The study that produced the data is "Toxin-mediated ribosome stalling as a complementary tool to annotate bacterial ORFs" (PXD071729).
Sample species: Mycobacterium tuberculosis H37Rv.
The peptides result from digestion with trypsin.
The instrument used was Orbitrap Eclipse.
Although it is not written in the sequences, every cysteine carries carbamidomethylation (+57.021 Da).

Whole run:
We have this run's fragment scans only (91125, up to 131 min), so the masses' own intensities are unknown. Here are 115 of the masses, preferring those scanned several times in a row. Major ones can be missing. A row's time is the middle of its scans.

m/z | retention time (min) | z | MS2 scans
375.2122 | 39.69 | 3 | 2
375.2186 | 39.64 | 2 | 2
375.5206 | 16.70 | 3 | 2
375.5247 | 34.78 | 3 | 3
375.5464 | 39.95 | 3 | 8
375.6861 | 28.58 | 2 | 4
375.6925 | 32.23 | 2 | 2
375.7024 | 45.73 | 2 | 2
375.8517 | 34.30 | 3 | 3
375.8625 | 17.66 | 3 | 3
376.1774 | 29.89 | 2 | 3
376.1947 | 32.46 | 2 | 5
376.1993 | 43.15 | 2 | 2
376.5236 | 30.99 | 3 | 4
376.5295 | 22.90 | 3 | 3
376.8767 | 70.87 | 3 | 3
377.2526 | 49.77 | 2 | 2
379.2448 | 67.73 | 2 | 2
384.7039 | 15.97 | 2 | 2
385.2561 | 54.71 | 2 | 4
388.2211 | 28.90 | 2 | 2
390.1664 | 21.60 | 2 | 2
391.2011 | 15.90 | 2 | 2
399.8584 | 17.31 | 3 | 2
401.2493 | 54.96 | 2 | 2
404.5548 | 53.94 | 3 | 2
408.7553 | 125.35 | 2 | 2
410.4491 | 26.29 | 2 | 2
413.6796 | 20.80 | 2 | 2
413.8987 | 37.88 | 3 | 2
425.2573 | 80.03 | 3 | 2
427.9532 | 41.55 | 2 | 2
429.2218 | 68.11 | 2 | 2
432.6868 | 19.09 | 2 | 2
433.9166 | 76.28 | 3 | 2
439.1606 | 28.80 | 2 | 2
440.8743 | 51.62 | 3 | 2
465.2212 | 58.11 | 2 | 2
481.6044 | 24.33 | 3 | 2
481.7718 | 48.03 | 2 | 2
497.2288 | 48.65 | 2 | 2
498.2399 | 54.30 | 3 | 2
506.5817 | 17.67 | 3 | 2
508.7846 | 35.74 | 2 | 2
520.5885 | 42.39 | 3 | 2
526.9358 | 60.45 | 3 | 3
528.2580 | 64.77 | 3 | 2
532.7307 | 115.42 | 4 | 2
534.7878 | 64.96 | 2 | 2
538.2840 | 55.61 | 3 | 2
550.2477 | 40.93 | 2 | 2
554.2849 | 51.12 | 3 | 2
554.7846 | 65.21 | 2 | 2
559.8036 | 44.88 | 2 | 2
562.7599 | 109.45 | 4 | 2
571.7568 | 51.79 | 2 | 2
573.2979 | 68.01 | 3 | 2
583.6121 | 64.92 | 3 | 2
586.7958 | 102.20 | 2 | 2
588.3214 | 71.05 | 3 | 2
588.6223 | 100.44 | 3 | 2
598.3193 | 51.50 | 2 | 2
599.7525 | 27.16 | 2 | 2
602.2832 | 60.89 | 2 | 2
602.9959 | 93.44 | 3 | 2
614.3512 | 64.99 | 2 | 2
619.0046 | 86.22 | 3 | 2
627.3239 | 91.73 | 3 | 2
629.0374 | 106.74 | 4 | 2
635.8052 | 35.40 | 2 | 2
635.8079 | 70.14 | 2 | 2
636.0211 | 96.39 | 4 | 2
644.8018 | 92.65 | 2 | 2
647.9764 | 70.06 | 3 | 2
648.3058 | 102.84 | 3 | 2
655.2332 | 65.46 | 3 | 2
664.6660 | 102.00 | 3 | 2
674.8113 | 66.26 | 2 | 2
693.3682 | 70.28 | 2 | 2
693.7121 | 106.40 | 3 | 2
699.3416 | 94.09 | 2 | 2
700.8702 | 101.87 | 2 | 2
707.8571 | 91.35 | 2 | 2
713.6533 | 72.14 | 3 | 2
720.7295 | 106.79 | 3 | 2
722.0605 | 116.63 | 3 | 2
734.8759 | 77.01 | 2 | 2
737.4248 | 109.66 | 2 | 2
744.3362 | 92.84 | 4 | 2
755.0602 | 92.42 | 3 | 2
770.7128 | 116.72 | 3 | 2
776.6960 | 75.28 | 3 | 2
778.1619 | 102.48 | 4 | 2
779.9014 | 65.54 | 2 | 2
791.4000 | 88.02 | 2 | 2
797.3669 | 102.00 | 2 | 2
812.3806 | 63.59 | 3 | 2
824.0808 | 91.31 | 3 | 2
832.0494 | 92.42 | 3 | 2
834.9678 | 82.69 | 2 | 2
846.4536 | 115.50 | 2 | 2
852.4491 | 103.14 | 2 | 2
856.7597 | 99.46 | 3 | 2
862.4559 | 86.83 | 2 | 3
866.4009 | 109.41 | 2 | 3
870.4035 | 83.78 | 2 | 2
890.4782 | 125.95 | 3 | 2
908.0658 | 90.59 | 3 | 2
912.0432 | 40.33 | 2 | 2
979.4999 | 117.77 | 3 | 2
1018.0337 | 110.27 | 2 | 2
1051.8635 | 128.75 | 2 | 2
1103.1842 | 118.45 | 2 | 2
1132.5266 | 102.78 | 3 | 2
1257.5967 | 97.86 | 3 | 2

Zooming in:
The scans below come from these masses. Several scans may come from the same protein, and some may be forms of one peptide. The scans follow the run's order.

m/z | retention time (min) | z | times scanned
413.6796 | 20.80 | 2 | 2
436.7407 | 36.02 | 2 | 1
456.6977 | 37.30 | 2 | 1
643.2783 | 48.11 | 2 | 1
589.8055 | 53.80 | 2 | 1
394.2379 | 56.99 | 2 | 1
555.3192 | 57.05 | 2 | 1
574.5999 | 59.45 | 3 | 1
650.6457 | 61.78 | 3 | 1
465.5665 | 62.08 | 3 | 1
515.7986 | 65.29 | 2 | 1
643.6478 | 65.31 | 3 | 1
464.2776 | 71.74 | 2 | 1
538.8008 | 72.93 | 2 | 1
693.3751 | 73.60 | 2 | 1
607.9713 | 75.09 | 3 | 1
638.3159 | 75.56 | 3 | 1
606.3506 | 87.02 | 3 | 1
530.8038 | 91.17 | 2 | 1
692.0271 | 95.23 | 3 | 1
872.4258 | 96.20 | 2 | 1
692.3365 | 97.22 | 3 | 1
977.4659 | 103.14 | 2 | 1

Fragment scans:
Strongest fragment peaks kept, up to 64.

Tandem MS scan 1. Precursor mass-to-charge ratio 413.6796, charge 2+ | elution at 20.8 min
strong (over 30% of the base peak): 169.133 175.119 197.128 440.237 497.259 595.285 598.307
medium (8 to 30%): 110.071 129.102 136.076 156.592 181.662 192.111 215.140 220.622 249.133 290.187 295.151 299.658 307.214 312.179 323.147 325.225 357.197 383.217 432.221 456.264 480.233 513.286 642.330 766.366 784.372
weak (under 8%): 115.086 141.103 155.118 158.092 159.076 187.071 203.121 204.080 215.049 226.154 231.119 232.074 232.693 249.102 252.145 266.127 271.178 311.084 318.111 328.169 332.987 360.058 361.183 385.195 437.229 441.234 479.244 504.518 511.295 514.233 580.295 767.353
Rank 1: ACYAADR
P(correct): 0.95
Source protein: Succinate dehydrogenase flavoprotein subunit (sdhA, O53370)
Interpreted peaks: 136.076 [imm Y] | 158.092 [y1-17] | 175.119 [y1] | 204.080 [a2] | 232.074 [b2] | 361.183 [y3] | 432.221 [y4] | 595.285 [y5]
Likely also present: KPVMGETGGAHR (3+), giving 226.154 [b2] | 312.179 [y2] | 325.225 [b3] | 383.217 [y3] | 440.237 [y4] | 456.264 [b4] | 497.259 [y5] | 513.286 [b5] | 598.307 [y6] | 642.330 [b6] | 784.372 [y8]

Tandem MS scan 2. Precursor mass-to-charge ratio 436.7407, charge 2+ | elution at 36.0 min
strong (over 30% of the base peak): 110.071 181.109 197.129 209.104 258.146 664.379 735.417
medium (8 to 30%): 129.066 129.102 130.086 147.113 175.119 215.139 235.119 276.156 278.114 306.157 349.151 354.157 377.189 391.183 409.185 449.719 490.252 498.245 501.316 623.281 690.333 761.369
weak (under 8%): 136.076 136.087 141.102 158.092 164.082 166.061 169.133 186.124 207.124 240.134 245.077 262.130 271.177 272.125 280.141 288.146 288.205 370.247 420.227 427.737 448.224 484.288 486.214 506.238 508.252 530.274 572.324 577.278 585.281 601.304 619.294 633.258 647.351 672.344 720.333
Rank 1: HFVSNIR
P(correct): 0.45
Other possibilities: HFSVNIR (0.20)
The order of two neighbouring residues is in doubt.
Source protein: Dioxygenase small subunit (nidB, D4P8K5), if the peptide is right
Interpreted peaks (best match): 110.071 [imm H] | 158.092 [y1-17] | 175.119 [y1] | 271.177 [y2-17] | 288.205 [y2] | 427.737 [precursor-18^2] | 585.281 [b5] | 735.417 [y6]
Likely also present: EIAPHAAEVDEK (3+), giving 147.113 [y1] | 276.156 [y2] | 391.183 [y3] | 490.252 [y4] | 619.294 [y5] | 690.333 [y6] | 761.369 [y7]

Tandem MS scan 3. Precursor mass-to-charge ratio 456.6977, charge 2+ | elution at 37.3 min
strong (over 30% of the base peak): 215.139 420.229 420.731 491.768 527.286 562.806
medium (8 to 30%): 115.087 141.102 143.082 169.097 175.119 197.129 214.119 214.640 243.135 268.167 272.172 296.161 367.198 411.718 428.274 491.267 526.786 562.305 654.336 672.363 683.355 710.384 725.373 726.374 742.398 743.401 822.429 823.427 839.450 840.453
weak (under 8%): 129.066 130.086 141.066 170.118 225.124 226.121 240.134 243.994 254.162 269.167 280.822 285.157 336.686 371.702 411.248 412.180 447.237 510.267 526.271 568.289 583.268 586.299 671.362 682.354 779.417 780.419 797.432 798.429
Rank 1: DDVNYMR
P(correct): 0.90
Source protein: Succinate dehydrogenase flavoprotein subunit (sdhA, O53370)
Interpreted peaks: 175.119 [y1] | 583.268 [y4]
Likely also present: ELAAAAPAGADRPR (3+), giving 243.135 [b2] | 272.172 [y2] | 428.274 [y3] | 527.286 [b6] | 671.362 [y6] | 742.398 [y7] | 823.427 [b10] | 839.450 [y8]

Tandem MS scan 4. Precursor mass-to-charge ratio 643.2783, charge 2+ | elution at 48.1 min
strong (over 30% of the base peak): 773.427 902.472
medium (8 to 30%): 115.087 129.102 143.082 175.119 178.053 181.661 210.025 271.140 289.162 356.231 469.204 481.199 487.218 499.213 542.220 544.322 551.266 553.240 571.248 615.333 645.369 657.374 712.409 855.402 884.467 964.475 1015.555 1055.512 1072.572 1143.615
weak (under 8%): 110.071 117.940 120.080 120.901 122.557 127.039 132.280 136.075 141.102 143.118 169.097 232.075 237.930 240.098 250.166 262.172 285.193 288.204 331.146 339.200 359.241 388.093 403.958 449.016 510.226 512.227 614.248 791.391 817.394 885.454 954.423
Rank 1: CAVYNAMADNR as its M+1 isotope
P(correct): 0.30
Source protein: 2,4-diaminopentanoate dehydrogenase C-terminal domain-containing protein (Rv0926c, I6WZS8), if the peptide is right
Interpreted peaks: 136.075 [imm Y] | 175.119 [y1] | 232.075 [b2] | 289.162 [y2] | 331.146 [b3] | 469.204 [y8-17^2] | 954.423 [y8]

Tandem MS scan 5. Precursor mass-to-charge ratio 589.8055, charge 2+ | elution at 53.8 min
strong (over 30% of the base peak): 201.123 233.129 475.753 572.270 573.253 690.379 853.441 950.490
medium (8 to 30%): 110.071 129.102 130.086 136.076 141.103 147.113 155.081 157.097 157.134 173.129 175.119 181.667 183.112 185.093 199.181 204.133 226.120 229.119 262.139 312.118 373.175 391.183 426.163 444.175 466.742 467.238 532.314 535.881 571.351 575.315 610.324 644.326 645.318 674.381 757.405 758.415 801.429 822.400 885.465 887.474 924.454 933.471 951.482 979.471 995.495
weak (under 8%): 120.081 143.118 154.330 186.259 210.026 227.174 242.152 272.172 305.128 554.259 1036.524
Rank 1: IDPYSANTLGK
P(correct): 0.99
Source protein: Dioxygenase (Rv0913c, I6Y551)
Interpreted peaks: 129.102 [y1-18] | 130.086 [y1-17] | 136.076 [imm Y] | 147.113 [y1] | 201.123 [a2] | 204.133 [y2] | 229.119 [b2] | 466.742 [y9-18^2] | 467.238 [y9-17^2] | 475.753 [y9^2] | 532.314 [y5] | 690.379 [y7] | 853.441 [y8] | 933.471 [y9-17] | 950.490 [y9]

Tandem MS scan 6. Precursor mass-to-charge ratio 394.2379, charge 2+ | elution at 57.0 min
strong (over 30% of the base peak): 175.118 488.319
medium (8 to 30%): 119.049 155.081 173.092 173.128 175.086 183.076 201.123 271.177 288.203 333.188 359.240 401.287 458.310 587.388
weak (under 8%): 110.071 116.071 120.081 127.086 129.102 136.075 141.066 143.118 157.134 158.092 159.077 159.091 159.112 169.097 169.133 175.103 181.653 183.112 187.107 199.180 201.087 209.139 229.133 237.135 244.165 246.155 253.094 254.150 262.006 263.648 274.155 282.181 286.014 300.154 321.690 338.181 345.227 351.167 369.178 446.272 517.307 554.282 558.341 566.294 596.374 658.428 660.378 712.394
Rank 1: ELGSLIR
P(correct): 0.80
Source protein: HTH-type transcriptional regulator VirS (virS, P9WMJ3), if the peptide is right
Interpreted peaks: 158.092 [y1-17] | 175.118 [y1] | 271.177 [y2-17] | 288.203 [y2] | 300.154 [b3] | 369.178 [b4-18] | 401.287 [y3] | 488.319 [y4] | 658.428 [y6]

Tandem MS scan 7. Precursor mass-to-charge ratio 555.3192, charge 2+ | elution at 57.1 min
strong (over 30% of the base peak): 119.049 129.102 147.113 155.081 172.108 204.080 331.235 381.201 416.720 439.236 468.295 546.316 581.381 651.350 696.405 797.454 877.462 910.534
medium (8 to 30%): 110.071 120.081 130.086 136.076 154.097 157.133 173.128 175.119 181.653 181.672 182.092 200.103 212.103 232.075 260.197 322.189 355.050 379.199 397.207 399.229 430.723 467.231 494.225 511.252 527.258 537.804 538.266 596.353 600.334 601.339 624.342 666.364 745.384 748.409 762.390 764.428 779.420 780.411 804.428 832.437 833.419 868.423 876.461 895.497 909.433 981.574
Rank 1: QALTDIHALK
P(correct): 0.99
Source protein: Succinate dehydrogenase flavoprotein subunit (sdhA, O53370)
Interpreted peaks: 110.071 [imm H] | 129.102 [y1-18] | 130.086 [y1-17] | 147.113 [y1] | 172.108 [a2] | 182.092 [b2-18] | 200.103 [b2] | 260.197 [y2] | 322.189 [internal IHA] | 331.235 [y3] | 381.201 [b7-18^2] | 397.207 [b4-17] | 399.229 [y7^2] | 416.720 [b8-18^2] | 468.295 [y4] | 511.252 [b5-18] | 546.316 [precursor-18^2] | 581.381 [y5] | 624.342 [b6-18] | 696.405 [y6] | 797.454 [y7] | 832.437 [b8-18] | 833.419 [b8-17] | 910.534 [y8] | 981.574 [y9]

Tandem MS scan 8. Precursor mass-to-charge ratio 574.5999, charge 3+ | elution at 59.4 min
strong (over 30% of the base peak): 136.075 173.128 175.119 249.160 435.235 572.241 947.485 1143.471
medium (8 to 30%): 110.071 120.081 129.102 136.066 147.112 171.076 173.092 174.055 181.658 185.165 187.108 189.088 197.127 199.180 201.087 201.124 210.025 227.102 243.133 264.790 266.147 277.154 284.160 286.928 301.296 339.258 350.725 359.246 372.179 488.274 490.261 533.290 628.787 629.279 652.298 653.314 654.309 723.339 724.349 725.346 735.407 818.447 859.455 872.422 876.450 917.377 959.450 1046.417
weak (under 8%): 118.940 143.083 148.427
Rank 1: YLSTLPEDDDHPYR as its M+1 isotope
P(correct): 0.99
Source protein: Dioxygenase (Rv0913c, I6Y551)
Interpreted peaks: 110.071 [imm H] | 136.075 [imm Y] | 175.119 [y1] | 249.160 [a2] | 277.154 [b2] | 435.235 [y3] | 572.241 [y9^2] | 628.787 [y10^2] | 917.377 [y7] | 1046.417 [y8] | 1143.471 [y9]

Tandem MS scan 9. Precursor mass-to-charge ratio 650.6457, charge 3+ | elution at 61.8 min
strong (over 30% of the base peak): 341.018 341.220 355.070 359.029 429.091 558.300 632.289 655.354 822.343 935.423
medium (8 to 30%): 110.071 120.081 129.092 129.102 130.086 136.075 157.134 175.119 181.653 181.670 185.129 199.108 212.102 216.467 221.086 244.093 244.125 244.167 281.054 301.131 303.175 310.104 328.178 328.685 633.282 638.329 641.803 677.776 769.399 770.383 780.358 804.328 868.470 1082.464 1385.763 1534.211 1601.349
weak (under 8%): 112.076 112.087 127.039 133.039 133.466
Rank 1: YHEYGTAIM[Oxidation]VNPPGTQR
P(correct): 0.99
Source protein: Acetoacetate decarboxylase (Rv3519, O53564)
Interpreted peaks: 110.071 [imm H] | 112.087 [imm R-17] | 136.075 [imm Y] | 175.119 [y1] | 301.131 [b2] | 303.175 [y2] | 328.178 [y6^2] | 558.300 [y5] | 638.329 [y6-17] | 655.354 [y6] | 769.399 [y7] | 804.328 [b7-18] | 822.343 [b7] | 868.470 [y8] | 935.423 [b8] | 1082.464 [b9]

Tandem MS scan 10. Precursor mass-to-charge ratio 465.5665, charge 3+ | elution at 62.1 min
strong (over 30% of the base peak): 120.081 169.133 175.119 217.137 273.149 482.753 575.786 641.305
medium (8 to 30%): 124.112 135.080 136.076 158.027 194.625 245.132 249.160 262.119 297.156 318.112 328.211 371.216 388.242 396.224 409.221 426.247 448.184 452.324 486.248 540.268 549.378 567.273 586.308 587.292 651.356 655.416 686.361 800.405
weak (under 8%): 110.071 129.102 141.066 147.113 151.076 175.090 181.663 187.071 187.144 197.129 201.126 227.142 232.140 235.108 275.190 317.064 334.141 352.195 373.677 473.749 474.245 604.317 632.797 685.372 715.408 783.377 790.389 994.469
Rank 1: IMADFNVTDGRR
P(correct): 0.99
Source protein: Acetoacetate decarboxylase (Rv3519, O53564)
Interpreted peaks: 120.081 [imm F] | 175.119 [y1] | 187.071 [internal AD] | 194.625 [y3^2] | 201.126 [internal VT] | 217.137 [a2] | 245.132 [b2] | 262.119 [internal FN] | 318.112 [internal MAD] | 334.141 [internal ADF] | 352.195 [y6^2] | 371.216 [y3-17] | 388.242 [y3] | 409.221 [y7^2] | 448.184 [internal ADFN] | 473.749 [y8-18^2] | 474.245 [y8-17^2] | 482.753 [y8^2] | 486.248 [y4-17] | 540.268 [y9^2] | 567.273 [y10-17^2] | 575.786 [y10^2] | 586.308 [y5-18] | 587.292 [y5-17] | 604.317 [y5] | 632.797 [y11-17^2] | 641.305 [y11^2] | 685.372 [y6-18] | 686.361 [y6-17] | 800.405 [y7-17]

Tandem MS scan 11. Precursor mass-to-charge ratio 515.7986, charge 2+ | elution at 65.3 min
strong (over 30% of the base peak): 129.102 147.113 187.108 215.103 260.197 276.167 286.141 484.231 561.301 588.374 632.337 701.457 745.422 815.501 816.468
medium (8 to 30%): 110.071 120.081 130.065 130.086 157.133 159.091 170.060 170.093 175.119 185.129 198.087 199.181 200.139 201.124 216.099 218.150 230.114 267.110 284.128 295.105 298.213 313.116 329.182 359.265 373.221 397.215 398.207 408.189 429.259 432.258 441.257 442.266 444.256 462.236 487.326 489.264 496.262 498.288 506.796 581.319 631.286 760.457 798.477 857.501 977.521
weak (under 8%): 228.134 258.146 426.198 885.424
Rank 1: GGTNLTQVLK
P(correct): 0.99
Source protein: Integration host factor (mihF, P71658)
Interpreted peaks: 129.102 [y1-18] | 130.086 [y1-17] | 147.113 [y1] | 198.087 [b3-18] | 216.099 [b3] | 260.197 [y2] | 313.116 [b4-17] | 329.182 [internal TNL] | 359.265 [y3] | 426.198 [b5-17] | 442.266 [internal LTQV] | 487.326 [y4] | 506.796 [precursor-18^2] | 588.374 [y5] | 701.457 [y6] | 798.477 [y7-17] | 815.501 [y7]
Likely also present: DGLLGISGNGK (2+), giving 286.141 [b3] | 462.236 [y5] | 632.337 [y7] | 745.422 [y8]

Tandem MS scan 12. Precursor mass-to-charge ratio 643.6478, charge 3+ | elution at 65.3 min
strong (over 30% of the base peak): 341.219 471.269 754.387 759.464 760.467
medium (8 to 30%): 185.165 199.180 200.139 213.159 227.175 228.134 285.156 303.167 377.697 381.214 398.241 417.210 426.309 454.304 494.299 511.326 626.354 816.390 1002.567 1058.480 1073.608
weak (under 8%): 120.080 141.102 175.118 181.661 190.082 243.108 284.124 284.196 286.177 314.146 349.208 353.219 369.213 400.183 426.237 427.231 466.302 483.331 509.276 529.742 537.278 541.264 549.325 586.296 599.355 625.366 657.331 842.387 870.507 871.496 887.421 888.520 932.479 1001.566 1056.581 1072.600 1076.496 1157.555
Rank 1: TANLHSAM[Oxidation]FSVPADPAQR
P(correct): 0.90
Source protein: Acetoacetate decarboxylase (Rv3519, O53564)
Interpreted peaks: 120.080 [imm F] | 175.118 [y1] | 284.124 [internal PAD] | 377.697 [y7^2] | 427.231 [y8^2] | 471.269 [y4] | 529.742 [b10-18^2] | 537.278 [b5] | 586.296 [y5] | 657.331 [y6] | 754.387 [y7] | 842.387 [b8] | 1058.480 [b10-18] | 1076.496 [b10] | 1157.555 [b11-18]
Likely also present: VLANQPISLTTK (2+), giving 213.159 [b2] | 284.196 [b3] | 349.208 [y3] | 398.241 [b4] | 549.325 [y5] | 759.464 [y7] | 1001.566 [y9] | 1072.600 [y10]

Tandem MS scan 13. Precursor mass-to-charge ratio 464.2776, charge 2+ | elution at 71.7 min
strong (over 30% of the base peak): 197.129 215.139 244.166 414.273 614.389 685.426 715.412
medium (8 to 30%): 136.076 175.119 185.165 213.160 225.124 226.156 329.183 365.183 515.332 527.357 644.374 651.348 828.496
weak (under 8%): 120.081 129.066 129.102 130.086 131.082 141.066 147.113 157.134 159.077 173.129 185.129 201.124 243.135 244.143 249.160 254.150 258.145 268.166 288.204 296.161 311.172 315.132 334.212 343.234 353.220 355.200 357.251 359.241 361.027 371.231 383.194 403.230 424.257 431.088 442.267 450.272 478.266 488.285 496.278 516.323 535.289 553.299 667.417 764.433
Rank 1: ELASLGLPK
P(correct): 0.99
Source protein: Acetoacetate decarboxylase (Rv3519, O53564)
Interpreted peaks: 129.102 [y1-18] | 130.086 [y1-17] | 131.082 [internal AS-28] | 141.066 [internal AS-18] | 147.113 [y1] | 157.134 [internal LA-28] | 159.077 [internal AS] | 173.129 [internal SL-28] | 185.129 [internal LA] | 201.124 [internal SL] | 215.139 [a2] | 225.124 [b2-18] | 226.156 [y2-18] | 243.135 [b2] | 244.166 [y2] | 258.145 [internal SLG] | 268.166 [internal GLP] | 296.161 [b3-18] | 329.183 [internal ASLG] | 334.212 [y7-18^2] | 357.251 [y3] | 371.231 [internal SLGL] | 383.194 [b4-18] | 414.273 [y4] | 496.278 [b5-18] | 527.357 [y5] | 553.299 [b6-18] | 614.389 [y6] | 667.417 [y7-18] | 685.426 [y7]
Likely also present: VLAENLLR (2+), giving 175.119 [y1] | 213.160 [b2] | 288.204 [y2] | 515.332 [y4] | 644.374 [y5] | 715.412 [y6] | 828.496 [y7]

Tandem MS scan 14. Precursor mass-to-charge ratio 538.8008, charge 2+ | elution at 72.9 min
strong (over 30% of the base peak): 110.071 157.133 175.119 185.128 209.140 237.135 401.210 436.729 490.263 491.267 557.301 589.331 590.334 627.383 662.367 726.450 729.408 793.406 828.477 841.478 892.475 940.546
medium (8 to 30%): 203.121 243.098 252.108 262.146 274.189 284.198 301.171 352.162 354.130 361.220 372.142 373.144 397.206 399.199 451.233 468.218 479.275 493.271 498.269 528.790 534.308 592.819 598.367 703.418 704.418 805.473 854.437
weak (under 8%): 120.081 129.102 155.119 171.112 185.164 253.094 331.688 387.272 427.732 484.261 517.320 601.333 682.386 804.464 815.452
Rank 1: AIVMQM[Oxidation]LVR
P(correct): 0.99
Source protein: Acetoacetate decarboxylase (Rv3519, O53564)
Interpreted peaks: 157.133 [a2] | 175.119 [y1] | 185.128 [b2] | 274.189 [y2] | 284.198 [b3] | 331.688 [y5^2] | 387.272 [y3] | 397.206 [y6^2] | 534.308 [y4] | 598.367 [y5-64] | 662.367 [y5] | 729.408 [y6-64] | 793.406 [y6] | 828.477 [y7-64] | 892.475 [y7]
Likely also present: HVDVPELLR (2+), giving 237.135 [b2] | 352.162 [b3] | 451.233 [b4] | 627.383 [y5] | 726.450 [y6] | 841.478 [y7] | 940.546 [y8]

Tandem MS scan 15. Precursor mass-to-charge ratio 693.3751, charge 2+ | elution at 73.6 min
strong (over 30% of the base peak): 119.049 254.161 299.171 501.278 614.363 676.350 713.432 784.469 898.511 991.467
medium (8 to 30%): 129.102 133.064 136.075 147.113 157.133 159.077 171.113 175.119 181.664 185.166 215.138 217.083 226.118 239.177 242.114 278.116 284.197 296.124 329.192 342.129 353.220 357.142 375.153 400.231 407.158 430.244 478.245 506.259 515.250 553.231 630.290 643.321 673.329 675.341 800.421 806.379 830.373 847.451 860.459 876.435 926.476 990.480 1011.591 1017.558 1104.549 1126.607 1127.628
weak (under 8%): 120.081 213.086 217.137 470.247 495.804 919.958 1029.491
Rank 1: ASTDLNAVLATGPR
P(correct): 0.99
Source protein: 2,4-diaminopentanoate dehydrogenase C-terminal domain-containing protein (Rv0926c, I6WZS8)
Interpreted peaks: 159.077 [b2] | 175.119 [y1] | 242.114 [b3-18] | 254.161 [y2-18] | 284.197 [internal AVL] | 299.171 [internal LNA] | 329.192 [y3] | 357.142 [b4-18] | 375.153 [b4] | 430.244 [y4] | 501.278 [y5] | 614.363 [y6] | 713.432 [y7] | 784.469 [y8] | 898.511 [y9] | 1011.591 [y10] | 1126.607 [y11]

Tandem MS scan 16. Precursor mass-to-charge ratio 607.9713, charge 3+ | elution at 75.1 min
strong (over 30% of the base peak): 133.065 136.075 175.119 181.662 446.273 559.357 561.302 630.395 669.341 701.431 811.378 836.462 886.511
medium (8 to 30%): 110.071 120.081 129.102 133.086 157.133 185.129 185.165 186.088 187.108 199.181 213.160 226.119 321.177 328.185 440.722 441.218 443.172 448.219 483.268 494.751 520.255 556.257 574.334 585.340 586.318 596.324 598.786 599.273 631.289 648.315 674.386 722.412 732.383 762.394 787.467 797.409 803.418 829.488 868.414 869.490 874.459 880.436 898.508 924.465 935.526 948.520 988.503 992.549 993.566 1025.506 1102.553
Rank 1: TGHM[Oxidation]ILQTLYQNCVK
P(correct): 0.99
Source protein: Succinate dehydrogenase flavoprotein subunit (sdhA, O53370)
Interpreted peaks: 110.071 [imm H] | 129.102 [y1-18] | 136.075 [imm Y] | 440.722 [b8-18^2] | 441.218 [b8-17^2] | 443.172 [b4] | 520.255 [y4] | 556.257 [b5] | 631.289 [y5-17] | 648.315 [y5] | 669.341 [b6] | 797.409 [b7] | 811.378 [y6] | 880.436 [b8-18] | 924.465 [y7] | 1025.506 [y8]
Likely also present: VLIHSATGGVGQAAISIAR (3+), giving 175.119 [y1] | 213.160 [b2] | 446.273 [y4] | 559.357 [y5] | 630.395 [y6] | 701.431 [y7] | 829.488 [y8] | 836.462 [b9] | 886.511 [y9] | 992.549 [b11]

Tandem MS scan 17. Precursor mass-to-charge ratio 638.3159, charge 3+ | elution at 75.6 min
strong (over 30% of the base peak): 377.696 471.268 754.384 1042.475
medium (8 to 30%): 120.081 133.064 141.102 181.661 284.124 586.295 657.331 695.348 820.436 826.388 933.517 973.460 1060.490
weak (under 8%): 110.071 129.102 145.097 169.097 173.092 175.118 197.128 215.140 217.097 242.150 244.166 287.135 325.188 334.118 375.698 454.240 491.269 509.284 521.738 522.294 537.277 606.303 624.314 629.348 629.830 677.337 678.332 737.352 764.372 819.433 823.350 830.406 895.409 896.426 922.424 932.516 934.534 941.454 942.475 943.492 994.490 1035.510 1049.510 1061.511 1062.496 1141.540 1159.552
Relative to scan 12, this peptide measures about 16.00 Da lighter. Recurring here: scan 12's b5, y1, y4, y5, y6, y7 and y7^2. Shifted by that mass: that scan's b8 to 826.388, b10 to 1060.490.
Rank 1: TANLHSAMFSVPADPAQR
P(correct): 0.99
Source protein: Acetoacetate decarboxylase (Rv3519, O53564)
Interpreted peaks: 110.071 [imm H] | 120.081 [imm F] | 141.102 [internal PA-28] | 145.097 [a2] | 169.097 [internal PA] | 173.092 [b2] | 175.118 [y1] | 197.128 [internal VP] | 284.124 [internal PAD] | 287.135 [b3] | 377.696 [y7^2] | 454.240 [y4-17] | 471.268 [y4] | 509.284 [a5] | 521.738 [b10-18^2] | 537.277 [b5] | 586.295 [y5] | 606.303 [b6-18] | 624.314 [b6] | 657.331 [y6] | 677.337 [b7-18] | 695.348 [b7] | 737.352 [y7-17] | 754.384 [y7] | 826.388 [b8] | 973.460 [b9] | 1042.475 [b10-18] | 1060.490 [b10] | 1141.540 [b11-18] | 1159.552 [b11]

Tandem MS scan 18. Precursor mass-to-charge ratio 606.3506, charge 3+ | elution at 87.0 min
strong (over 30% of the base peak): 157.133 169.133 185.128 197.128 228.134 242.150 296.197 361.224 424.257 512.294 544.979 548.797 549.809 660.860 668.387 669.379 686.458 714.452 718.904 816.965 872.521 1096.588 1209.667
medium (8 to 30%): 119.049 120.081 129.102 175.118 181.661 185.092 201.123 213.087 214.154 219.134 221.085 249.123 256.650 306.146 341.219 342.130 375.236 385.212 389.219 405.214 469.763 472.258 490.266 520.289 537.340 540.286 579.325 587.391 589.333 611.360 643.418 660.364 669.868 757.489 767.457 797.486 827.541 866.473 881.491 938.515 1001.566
Rank 1: AIPVVQLGTGNVGVHSLR
P(correct): 0.99
Source protein: 2,4-diaminopentanoate dehydrogenase C-terminal domain-containing protein (Rv0926c, I6WZS8)
Interpreted peaks: 157.133 [a2] | 169.133 [internal PV-28] | 175.118 [y1] | 185.128 [b2] | 197.128 [internal PV] | 201.123 [internal SL] | 214.154 [internal QL-28] | 228.134 [internal VQ] | 242.150 [internal QL] | 256.650 [y4^2] | 296.197 [internal PVV] | 341.219 [internal VQL] | 375.236 [y3] | 424.257 [internal PVVQ] | 469.763 [y9^2] | 512.294 [y4] | 520.289 [y10^2] | 537.340 [internal PVVQL] | 540.286 [y11-17^2] | 544.979 [y16^3] | 548.797 [y11^2] | 611.360 [y5] | 660.364 [y13-18^2] | 660.860 [y13-17^2] | 668.387 [y6] | 669.379 [y13^2] | 718.904 [y14^2] | 767.457 [y7] | 816.965 [y16^2] | 881.491 [y8] | 938.515 [y9] | 1096.588 [y11] | 1209.667 [y12]

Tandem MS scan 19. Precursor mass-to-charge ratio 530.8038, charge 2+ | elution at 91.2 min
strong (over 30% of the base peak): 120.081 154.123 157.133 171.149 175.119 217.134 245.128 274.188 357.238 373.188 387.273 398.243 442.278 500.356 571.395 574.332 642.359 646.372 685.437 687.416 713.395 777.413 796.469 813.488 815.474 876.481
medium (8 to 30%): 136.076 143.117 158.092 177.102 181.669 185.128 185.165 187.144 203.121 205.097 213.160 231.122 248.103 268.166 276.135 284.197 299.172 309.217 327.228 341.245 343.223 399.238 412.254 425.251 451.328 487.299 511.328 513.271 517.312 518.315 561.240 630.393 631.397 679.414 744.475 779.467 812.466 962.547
Relative to scan 14, this peptide measures about 15.99 Da lighter. Shared peaks include scan 14's b2, b3, y1, y2 and y3. Moved by the same mass: scan 14's y4 to 518.315, y5 to 646.372, y6 to 777.413, y7 to 876.481.
Rank 1: AIVMQMLVR
P(correct): 0.99
Source protein: Acetoacetate decarboxylase (Rv3519, O53564)
Interpreted peaks: 157.133 [a2] | 158.092 [y1-17] | 175.119 [y1] | 185.128 [b2] | 274.188 [y2] | 284.197 [b3] | 387.273 [y3] | 518.315 [y4] | 646.372 [y5] | 777.413 [y6] | 876.481 [y7]

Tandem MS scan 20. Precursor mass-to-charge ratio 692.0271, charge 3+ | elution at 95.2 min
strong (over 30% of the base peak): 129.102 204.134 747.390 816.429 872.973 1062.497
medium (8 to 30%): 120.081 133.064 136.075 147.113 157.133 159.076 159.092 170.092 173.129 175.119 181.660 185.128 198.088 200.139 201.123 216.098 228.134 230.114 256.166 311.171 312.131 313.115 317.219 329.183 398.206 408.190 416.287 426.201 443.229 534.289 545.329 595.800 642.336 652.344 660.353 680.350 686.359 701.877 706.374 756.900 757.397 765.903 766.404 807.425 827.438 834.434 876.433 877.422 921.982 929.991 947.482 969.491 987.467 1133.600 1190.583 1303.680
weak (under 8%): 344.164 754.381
Compared with scan 11, this peptide measures about 1043.48 Da heavier. The peaks in common include that scan's b3 and y1. Shifted by that mass: scan 11's y2 to 1303.680 (y12 here).
Rank 1: GGTNLTQVLKDAESDEVLGK
P(correct): 0.99
Source protein: Integration host factor (mihF, P71658)
Interpreted peaks: 129.102 [y1-18] | 147.113 [y1] | 159.076 [internal GT] | 198.088 [b3-18] | 200.139 [internal NL-28] | 204.134 [y2] | 216.098 [b3] | 228.134 [internal NL] | 230.114 [internal TQ] | 311.171 [internal TNL-18] | 312.131 [b4-18] | 313.115 [b4-17] | 317.219 [y3] | 329.183 [internal TNL] | 416.287 [y4] | 426.201 [b5-17] | 443.229 [b5] | 545.329 [y5] | 595.800 [y11^2] | 652.344 [y12^2] | 660.353 [y6] | 686.359 [precursor-17^3] | 701.877 [y13^2] | 747.390 [y7] | 754.381 [b8-17] | 756.900 [y14-18^2] | 757.397 [y14-17^2] | 765.903 [y14^2] | 766.404 [y14^2 M+1] | 807.425 [y15-18^2] | 816.429 [y15^2] | 872.973 [y16^2] | 876.433 [y8] | 929.991 [y17^2] | 947.482 [y9] | 1062.497 [y10] | 1190.583 [y11] | 1303.680 [y12]

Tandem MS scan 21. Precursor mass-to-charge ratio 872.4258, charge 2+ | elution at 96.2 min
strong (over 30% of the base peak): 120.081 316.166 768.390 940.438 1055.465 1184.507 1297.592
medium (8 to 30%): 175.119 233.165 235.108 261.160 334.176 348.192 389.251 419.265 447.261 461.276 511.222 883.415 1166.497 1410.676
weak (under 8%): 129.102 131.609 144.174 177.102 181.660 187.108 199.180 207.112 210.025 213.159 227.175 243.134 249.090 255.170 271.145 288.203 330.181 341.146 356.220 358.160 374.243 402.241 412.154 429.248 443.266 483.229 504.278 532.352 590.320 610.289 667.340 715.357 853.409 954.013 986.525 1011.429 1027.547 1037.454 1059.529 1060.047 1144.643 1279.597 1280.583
Rank 1: VSFLLEDGDTYDTLR
P(correct): 0.99
Source protein: Conserved protein (Rv2991, O53240)
Interpreted peaks: 120.081 [imm F] | 175.119 [y1] | 187.108 [b2] | 199.180 [internal LL-28] | 207.112 [internal SF-28] | 227.175 [internal LL] | 233.165 [internal FL-28] | 235.108 [internal SF] | 243.134 [internal LE] | 261.160 [internal FL] | 288.203 [y2] | 316.166 [b3-18] | 330.181 [internal SFL-18] | 334.176 [b3] | 348.192 [internal SFL] | 356.220 [internal LLE] | 358.160 [internal LED] | 374.243 [internal FLL] | 389.251 [y3] | 419.265 [a4] | 429.248 [b4-18] | 447.261 [b4] | 461.276 [internal SFLL] | 504.278 [y4] | 667.340 [y5] | 768.390 [y6] | 883.415 [y7] | 940.438 [y8] | 1037.454 [y9-18] | 1055.465 [y9] | 1166.497 [y10-18] | 1184.507 [y10] | 1297.592 [y11] | 1410.676 [y12]

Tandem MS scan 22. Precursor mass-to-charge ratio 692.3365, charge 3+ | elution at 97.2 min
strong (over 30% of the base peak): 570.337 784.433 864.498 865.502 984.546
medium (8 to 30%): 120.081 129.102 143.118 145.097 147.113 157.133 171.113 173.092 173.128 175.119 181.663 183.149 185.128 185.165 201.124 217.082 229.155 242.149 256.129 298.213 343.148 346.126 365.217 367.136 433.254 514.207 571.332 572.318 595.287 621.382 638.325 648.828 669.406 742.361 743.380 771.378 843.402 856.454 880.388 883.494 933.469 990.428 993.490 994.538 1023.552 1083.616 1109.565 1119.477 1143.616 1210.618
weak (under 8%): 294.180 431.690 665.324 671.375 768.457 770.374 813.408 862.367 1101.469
Rank 1: ALLSQSAANVEM[Oxidation]TFGDGHPI as its M+1 isotope
P(correct): 0.99
Source protein: Acetoacetate decarboxylase (Rv3519, O53564)
Interpreted peaks: 120.081 [imm F] | 157.133 [a2] | 185.128 [b2] | 229.155 [y2] | 298.213 [b3] | 595.287 [y6] | 671.375 [b7] | 742.361 [y7] | 843.402 [y8] | 856.454 [b9] | 880.388 [y17-17^2] | 990.428 [y9] | 1101.469 [y10-18] | 1119.477 [y10]

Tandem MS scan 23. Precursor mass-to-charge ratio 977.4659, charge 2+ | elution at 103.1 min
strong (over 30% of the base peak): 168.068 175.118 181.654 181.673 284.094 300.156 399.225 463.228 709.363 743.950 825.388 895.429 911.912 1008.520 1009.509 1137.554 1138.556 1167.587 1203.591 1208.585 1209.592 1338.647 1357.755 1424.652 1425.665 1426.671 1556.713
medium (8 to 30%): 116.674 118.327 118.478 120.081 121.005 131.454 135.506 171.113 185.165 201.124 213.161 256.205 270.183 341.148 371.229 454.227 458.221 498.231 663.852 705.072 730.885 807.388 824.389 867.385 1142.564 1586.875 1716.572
Rank 1: ADIVMSEAEIADFVNSSR
P(correct): 0.99
Source protein: Conserved protein (Rv2991, O53240)
Interpreted peaks: 120.081 [imm F] | 175.118 [y1] | 300.156 [b3] | 371.229 [a4] | 399.225 [b4] | 463.228 [y4] | 709.363 [y6] | 824.389 [y7] | 895.429 [y8] | 1008.520 [y9] | 1137.554 [y10] | 1138.556 [y10 M+1] | 1208.585 [y11] | 1424.652 [y13] | 1425.665 [y13 M+1] | 1426.671 [y13 M+2]

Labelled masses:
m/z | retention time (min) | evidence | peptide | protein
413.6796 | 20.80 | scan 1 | ACYAADR | sdhA
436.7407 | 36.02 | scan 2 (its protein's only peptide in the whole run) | HFVSNIR (only a guess) | nidB, if the peptide is right (rests on one peptide)
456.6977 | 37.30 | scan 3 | DDVNYMR | sdhA
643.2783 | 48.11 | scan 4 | CAVYNAMADNR as its M+1 isotope (only a guess) | 2,4-diaminopentanoate dehydrogenase C-terminal domain-containing protein (I6WZS8), if the peptide is right
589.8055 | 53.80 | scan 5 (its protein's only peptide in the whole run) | IDPYSANTLGK | Dioxygenase (I6Y551) (rests on one peptide)
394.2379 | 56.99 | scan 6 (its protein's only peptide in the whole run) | ELGSLIR (uncertain) | virS, if the peptide is right (rests on one peptide)
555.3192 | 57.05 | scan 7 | QALTDIHALK | sdhA
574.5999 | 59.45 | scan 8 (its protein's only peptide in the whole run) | YLSTLPEDDDHPYR as its M+1 isotope | Dioxygenase (I6Y551) (rests on one peptide)
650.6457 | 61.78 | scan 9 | YHEYGTAIM[Oxidation]VNPPGTQR | Acetoacetate decarboxylase (O53564)
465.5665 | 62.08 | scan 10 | IMADFNVTDGRR | Acetoacetate decarboxylase (O53564)
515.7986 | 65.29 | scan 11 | GGTNLTQVLK | mihF
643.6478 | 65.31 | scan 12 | TANLHSAM[Oxidation]FSVPADPAQR | Acetoacetate decarboxylase (O53564)
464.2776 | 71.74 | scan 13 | ELASLGLPK | Acetoacetate decarboxylase (O53564)
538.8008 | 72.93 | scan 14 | AIVMQM[Oxidation]LVR | Acetoacetate decarboxylase (O53564)
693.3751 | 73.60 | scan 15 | ASTDLNAVLATGPR | 2,4-diaminopentanoate dehydrogenase C-terminal domain-containing protein (I6WZS8)
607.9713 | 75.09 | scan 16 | TGHM[Oxidation]ILQTLYQNCVK | sdhA
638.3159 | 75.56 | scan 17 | TANLHSAMFSVPADPAQR | Acetoacetate decarboxylase (O53564)
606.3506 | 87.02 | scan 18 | AIPVVQLGTGNVGVHSLR | 2,4-diaminopentanoate dehydrogenase C-terminal domain-containing protein (I6WZS8)
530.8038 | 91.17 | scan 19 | AIVMQMLVR | Acetoacetate decarboxylase (O53564)
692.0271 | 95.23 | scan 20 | GGTNLTQVLKDAESDEVLGK | mihF
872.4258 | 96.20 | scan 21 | VSFLLEDGDTYDTLR | Conserved protein (O53240)
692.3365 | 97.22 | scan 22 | ALLSQSAANVEM[Oxidation]TFGDGHPI as its M+1 isotope | Acetoacetate decarboxylase (O53564)
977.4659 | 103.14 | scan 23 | ADIVMSEAEIADFVNSSR | Conserved protein (O53240)

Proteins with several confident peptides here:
- Scans 1, 3, 7 and 16: 4 peptides of Succinate dehydrogenase flavoprotein subunit (sdhA, O53370). These scans cover residues 132-153, 477-486 and 544-550 of its 590 residues.
- Scans 5 and 8: 2 peptides of Dioxygenase (Rv0913c, I6Y551). These scans cover residues 9-22 and 160-170 of its 502 residues.
- Scans 9, 10, 12, 13, 14, 17, 19 and 22: 6 peptides of Acetoacetate decarboxylase (Rv3519, O53564). These scans cover residues 21-38, 55-63, 72-88, 124-135, 207-215 and 217-236 of its 236 residues.
- Scans 11 and 20: 2 peptides of Integration host factor (mihF, P71658). These scans cover residues 35-54 of its 105 residues.
- Scans 15 and 18: 2 peptides of 2,4-diaminopentanoate dehydrogenase C-terminal domain-containing protein (Rv0926c, I6WZS8). These scans cover residues 2-19 and 58-71 of its 358 residues. Scan 4 may belong here too.
- Scans 21 and 23: 2 peptides of Conserved protein (Rv2991, O53240). These scans cover residues 7-24 and 71-85 of its 163 residues.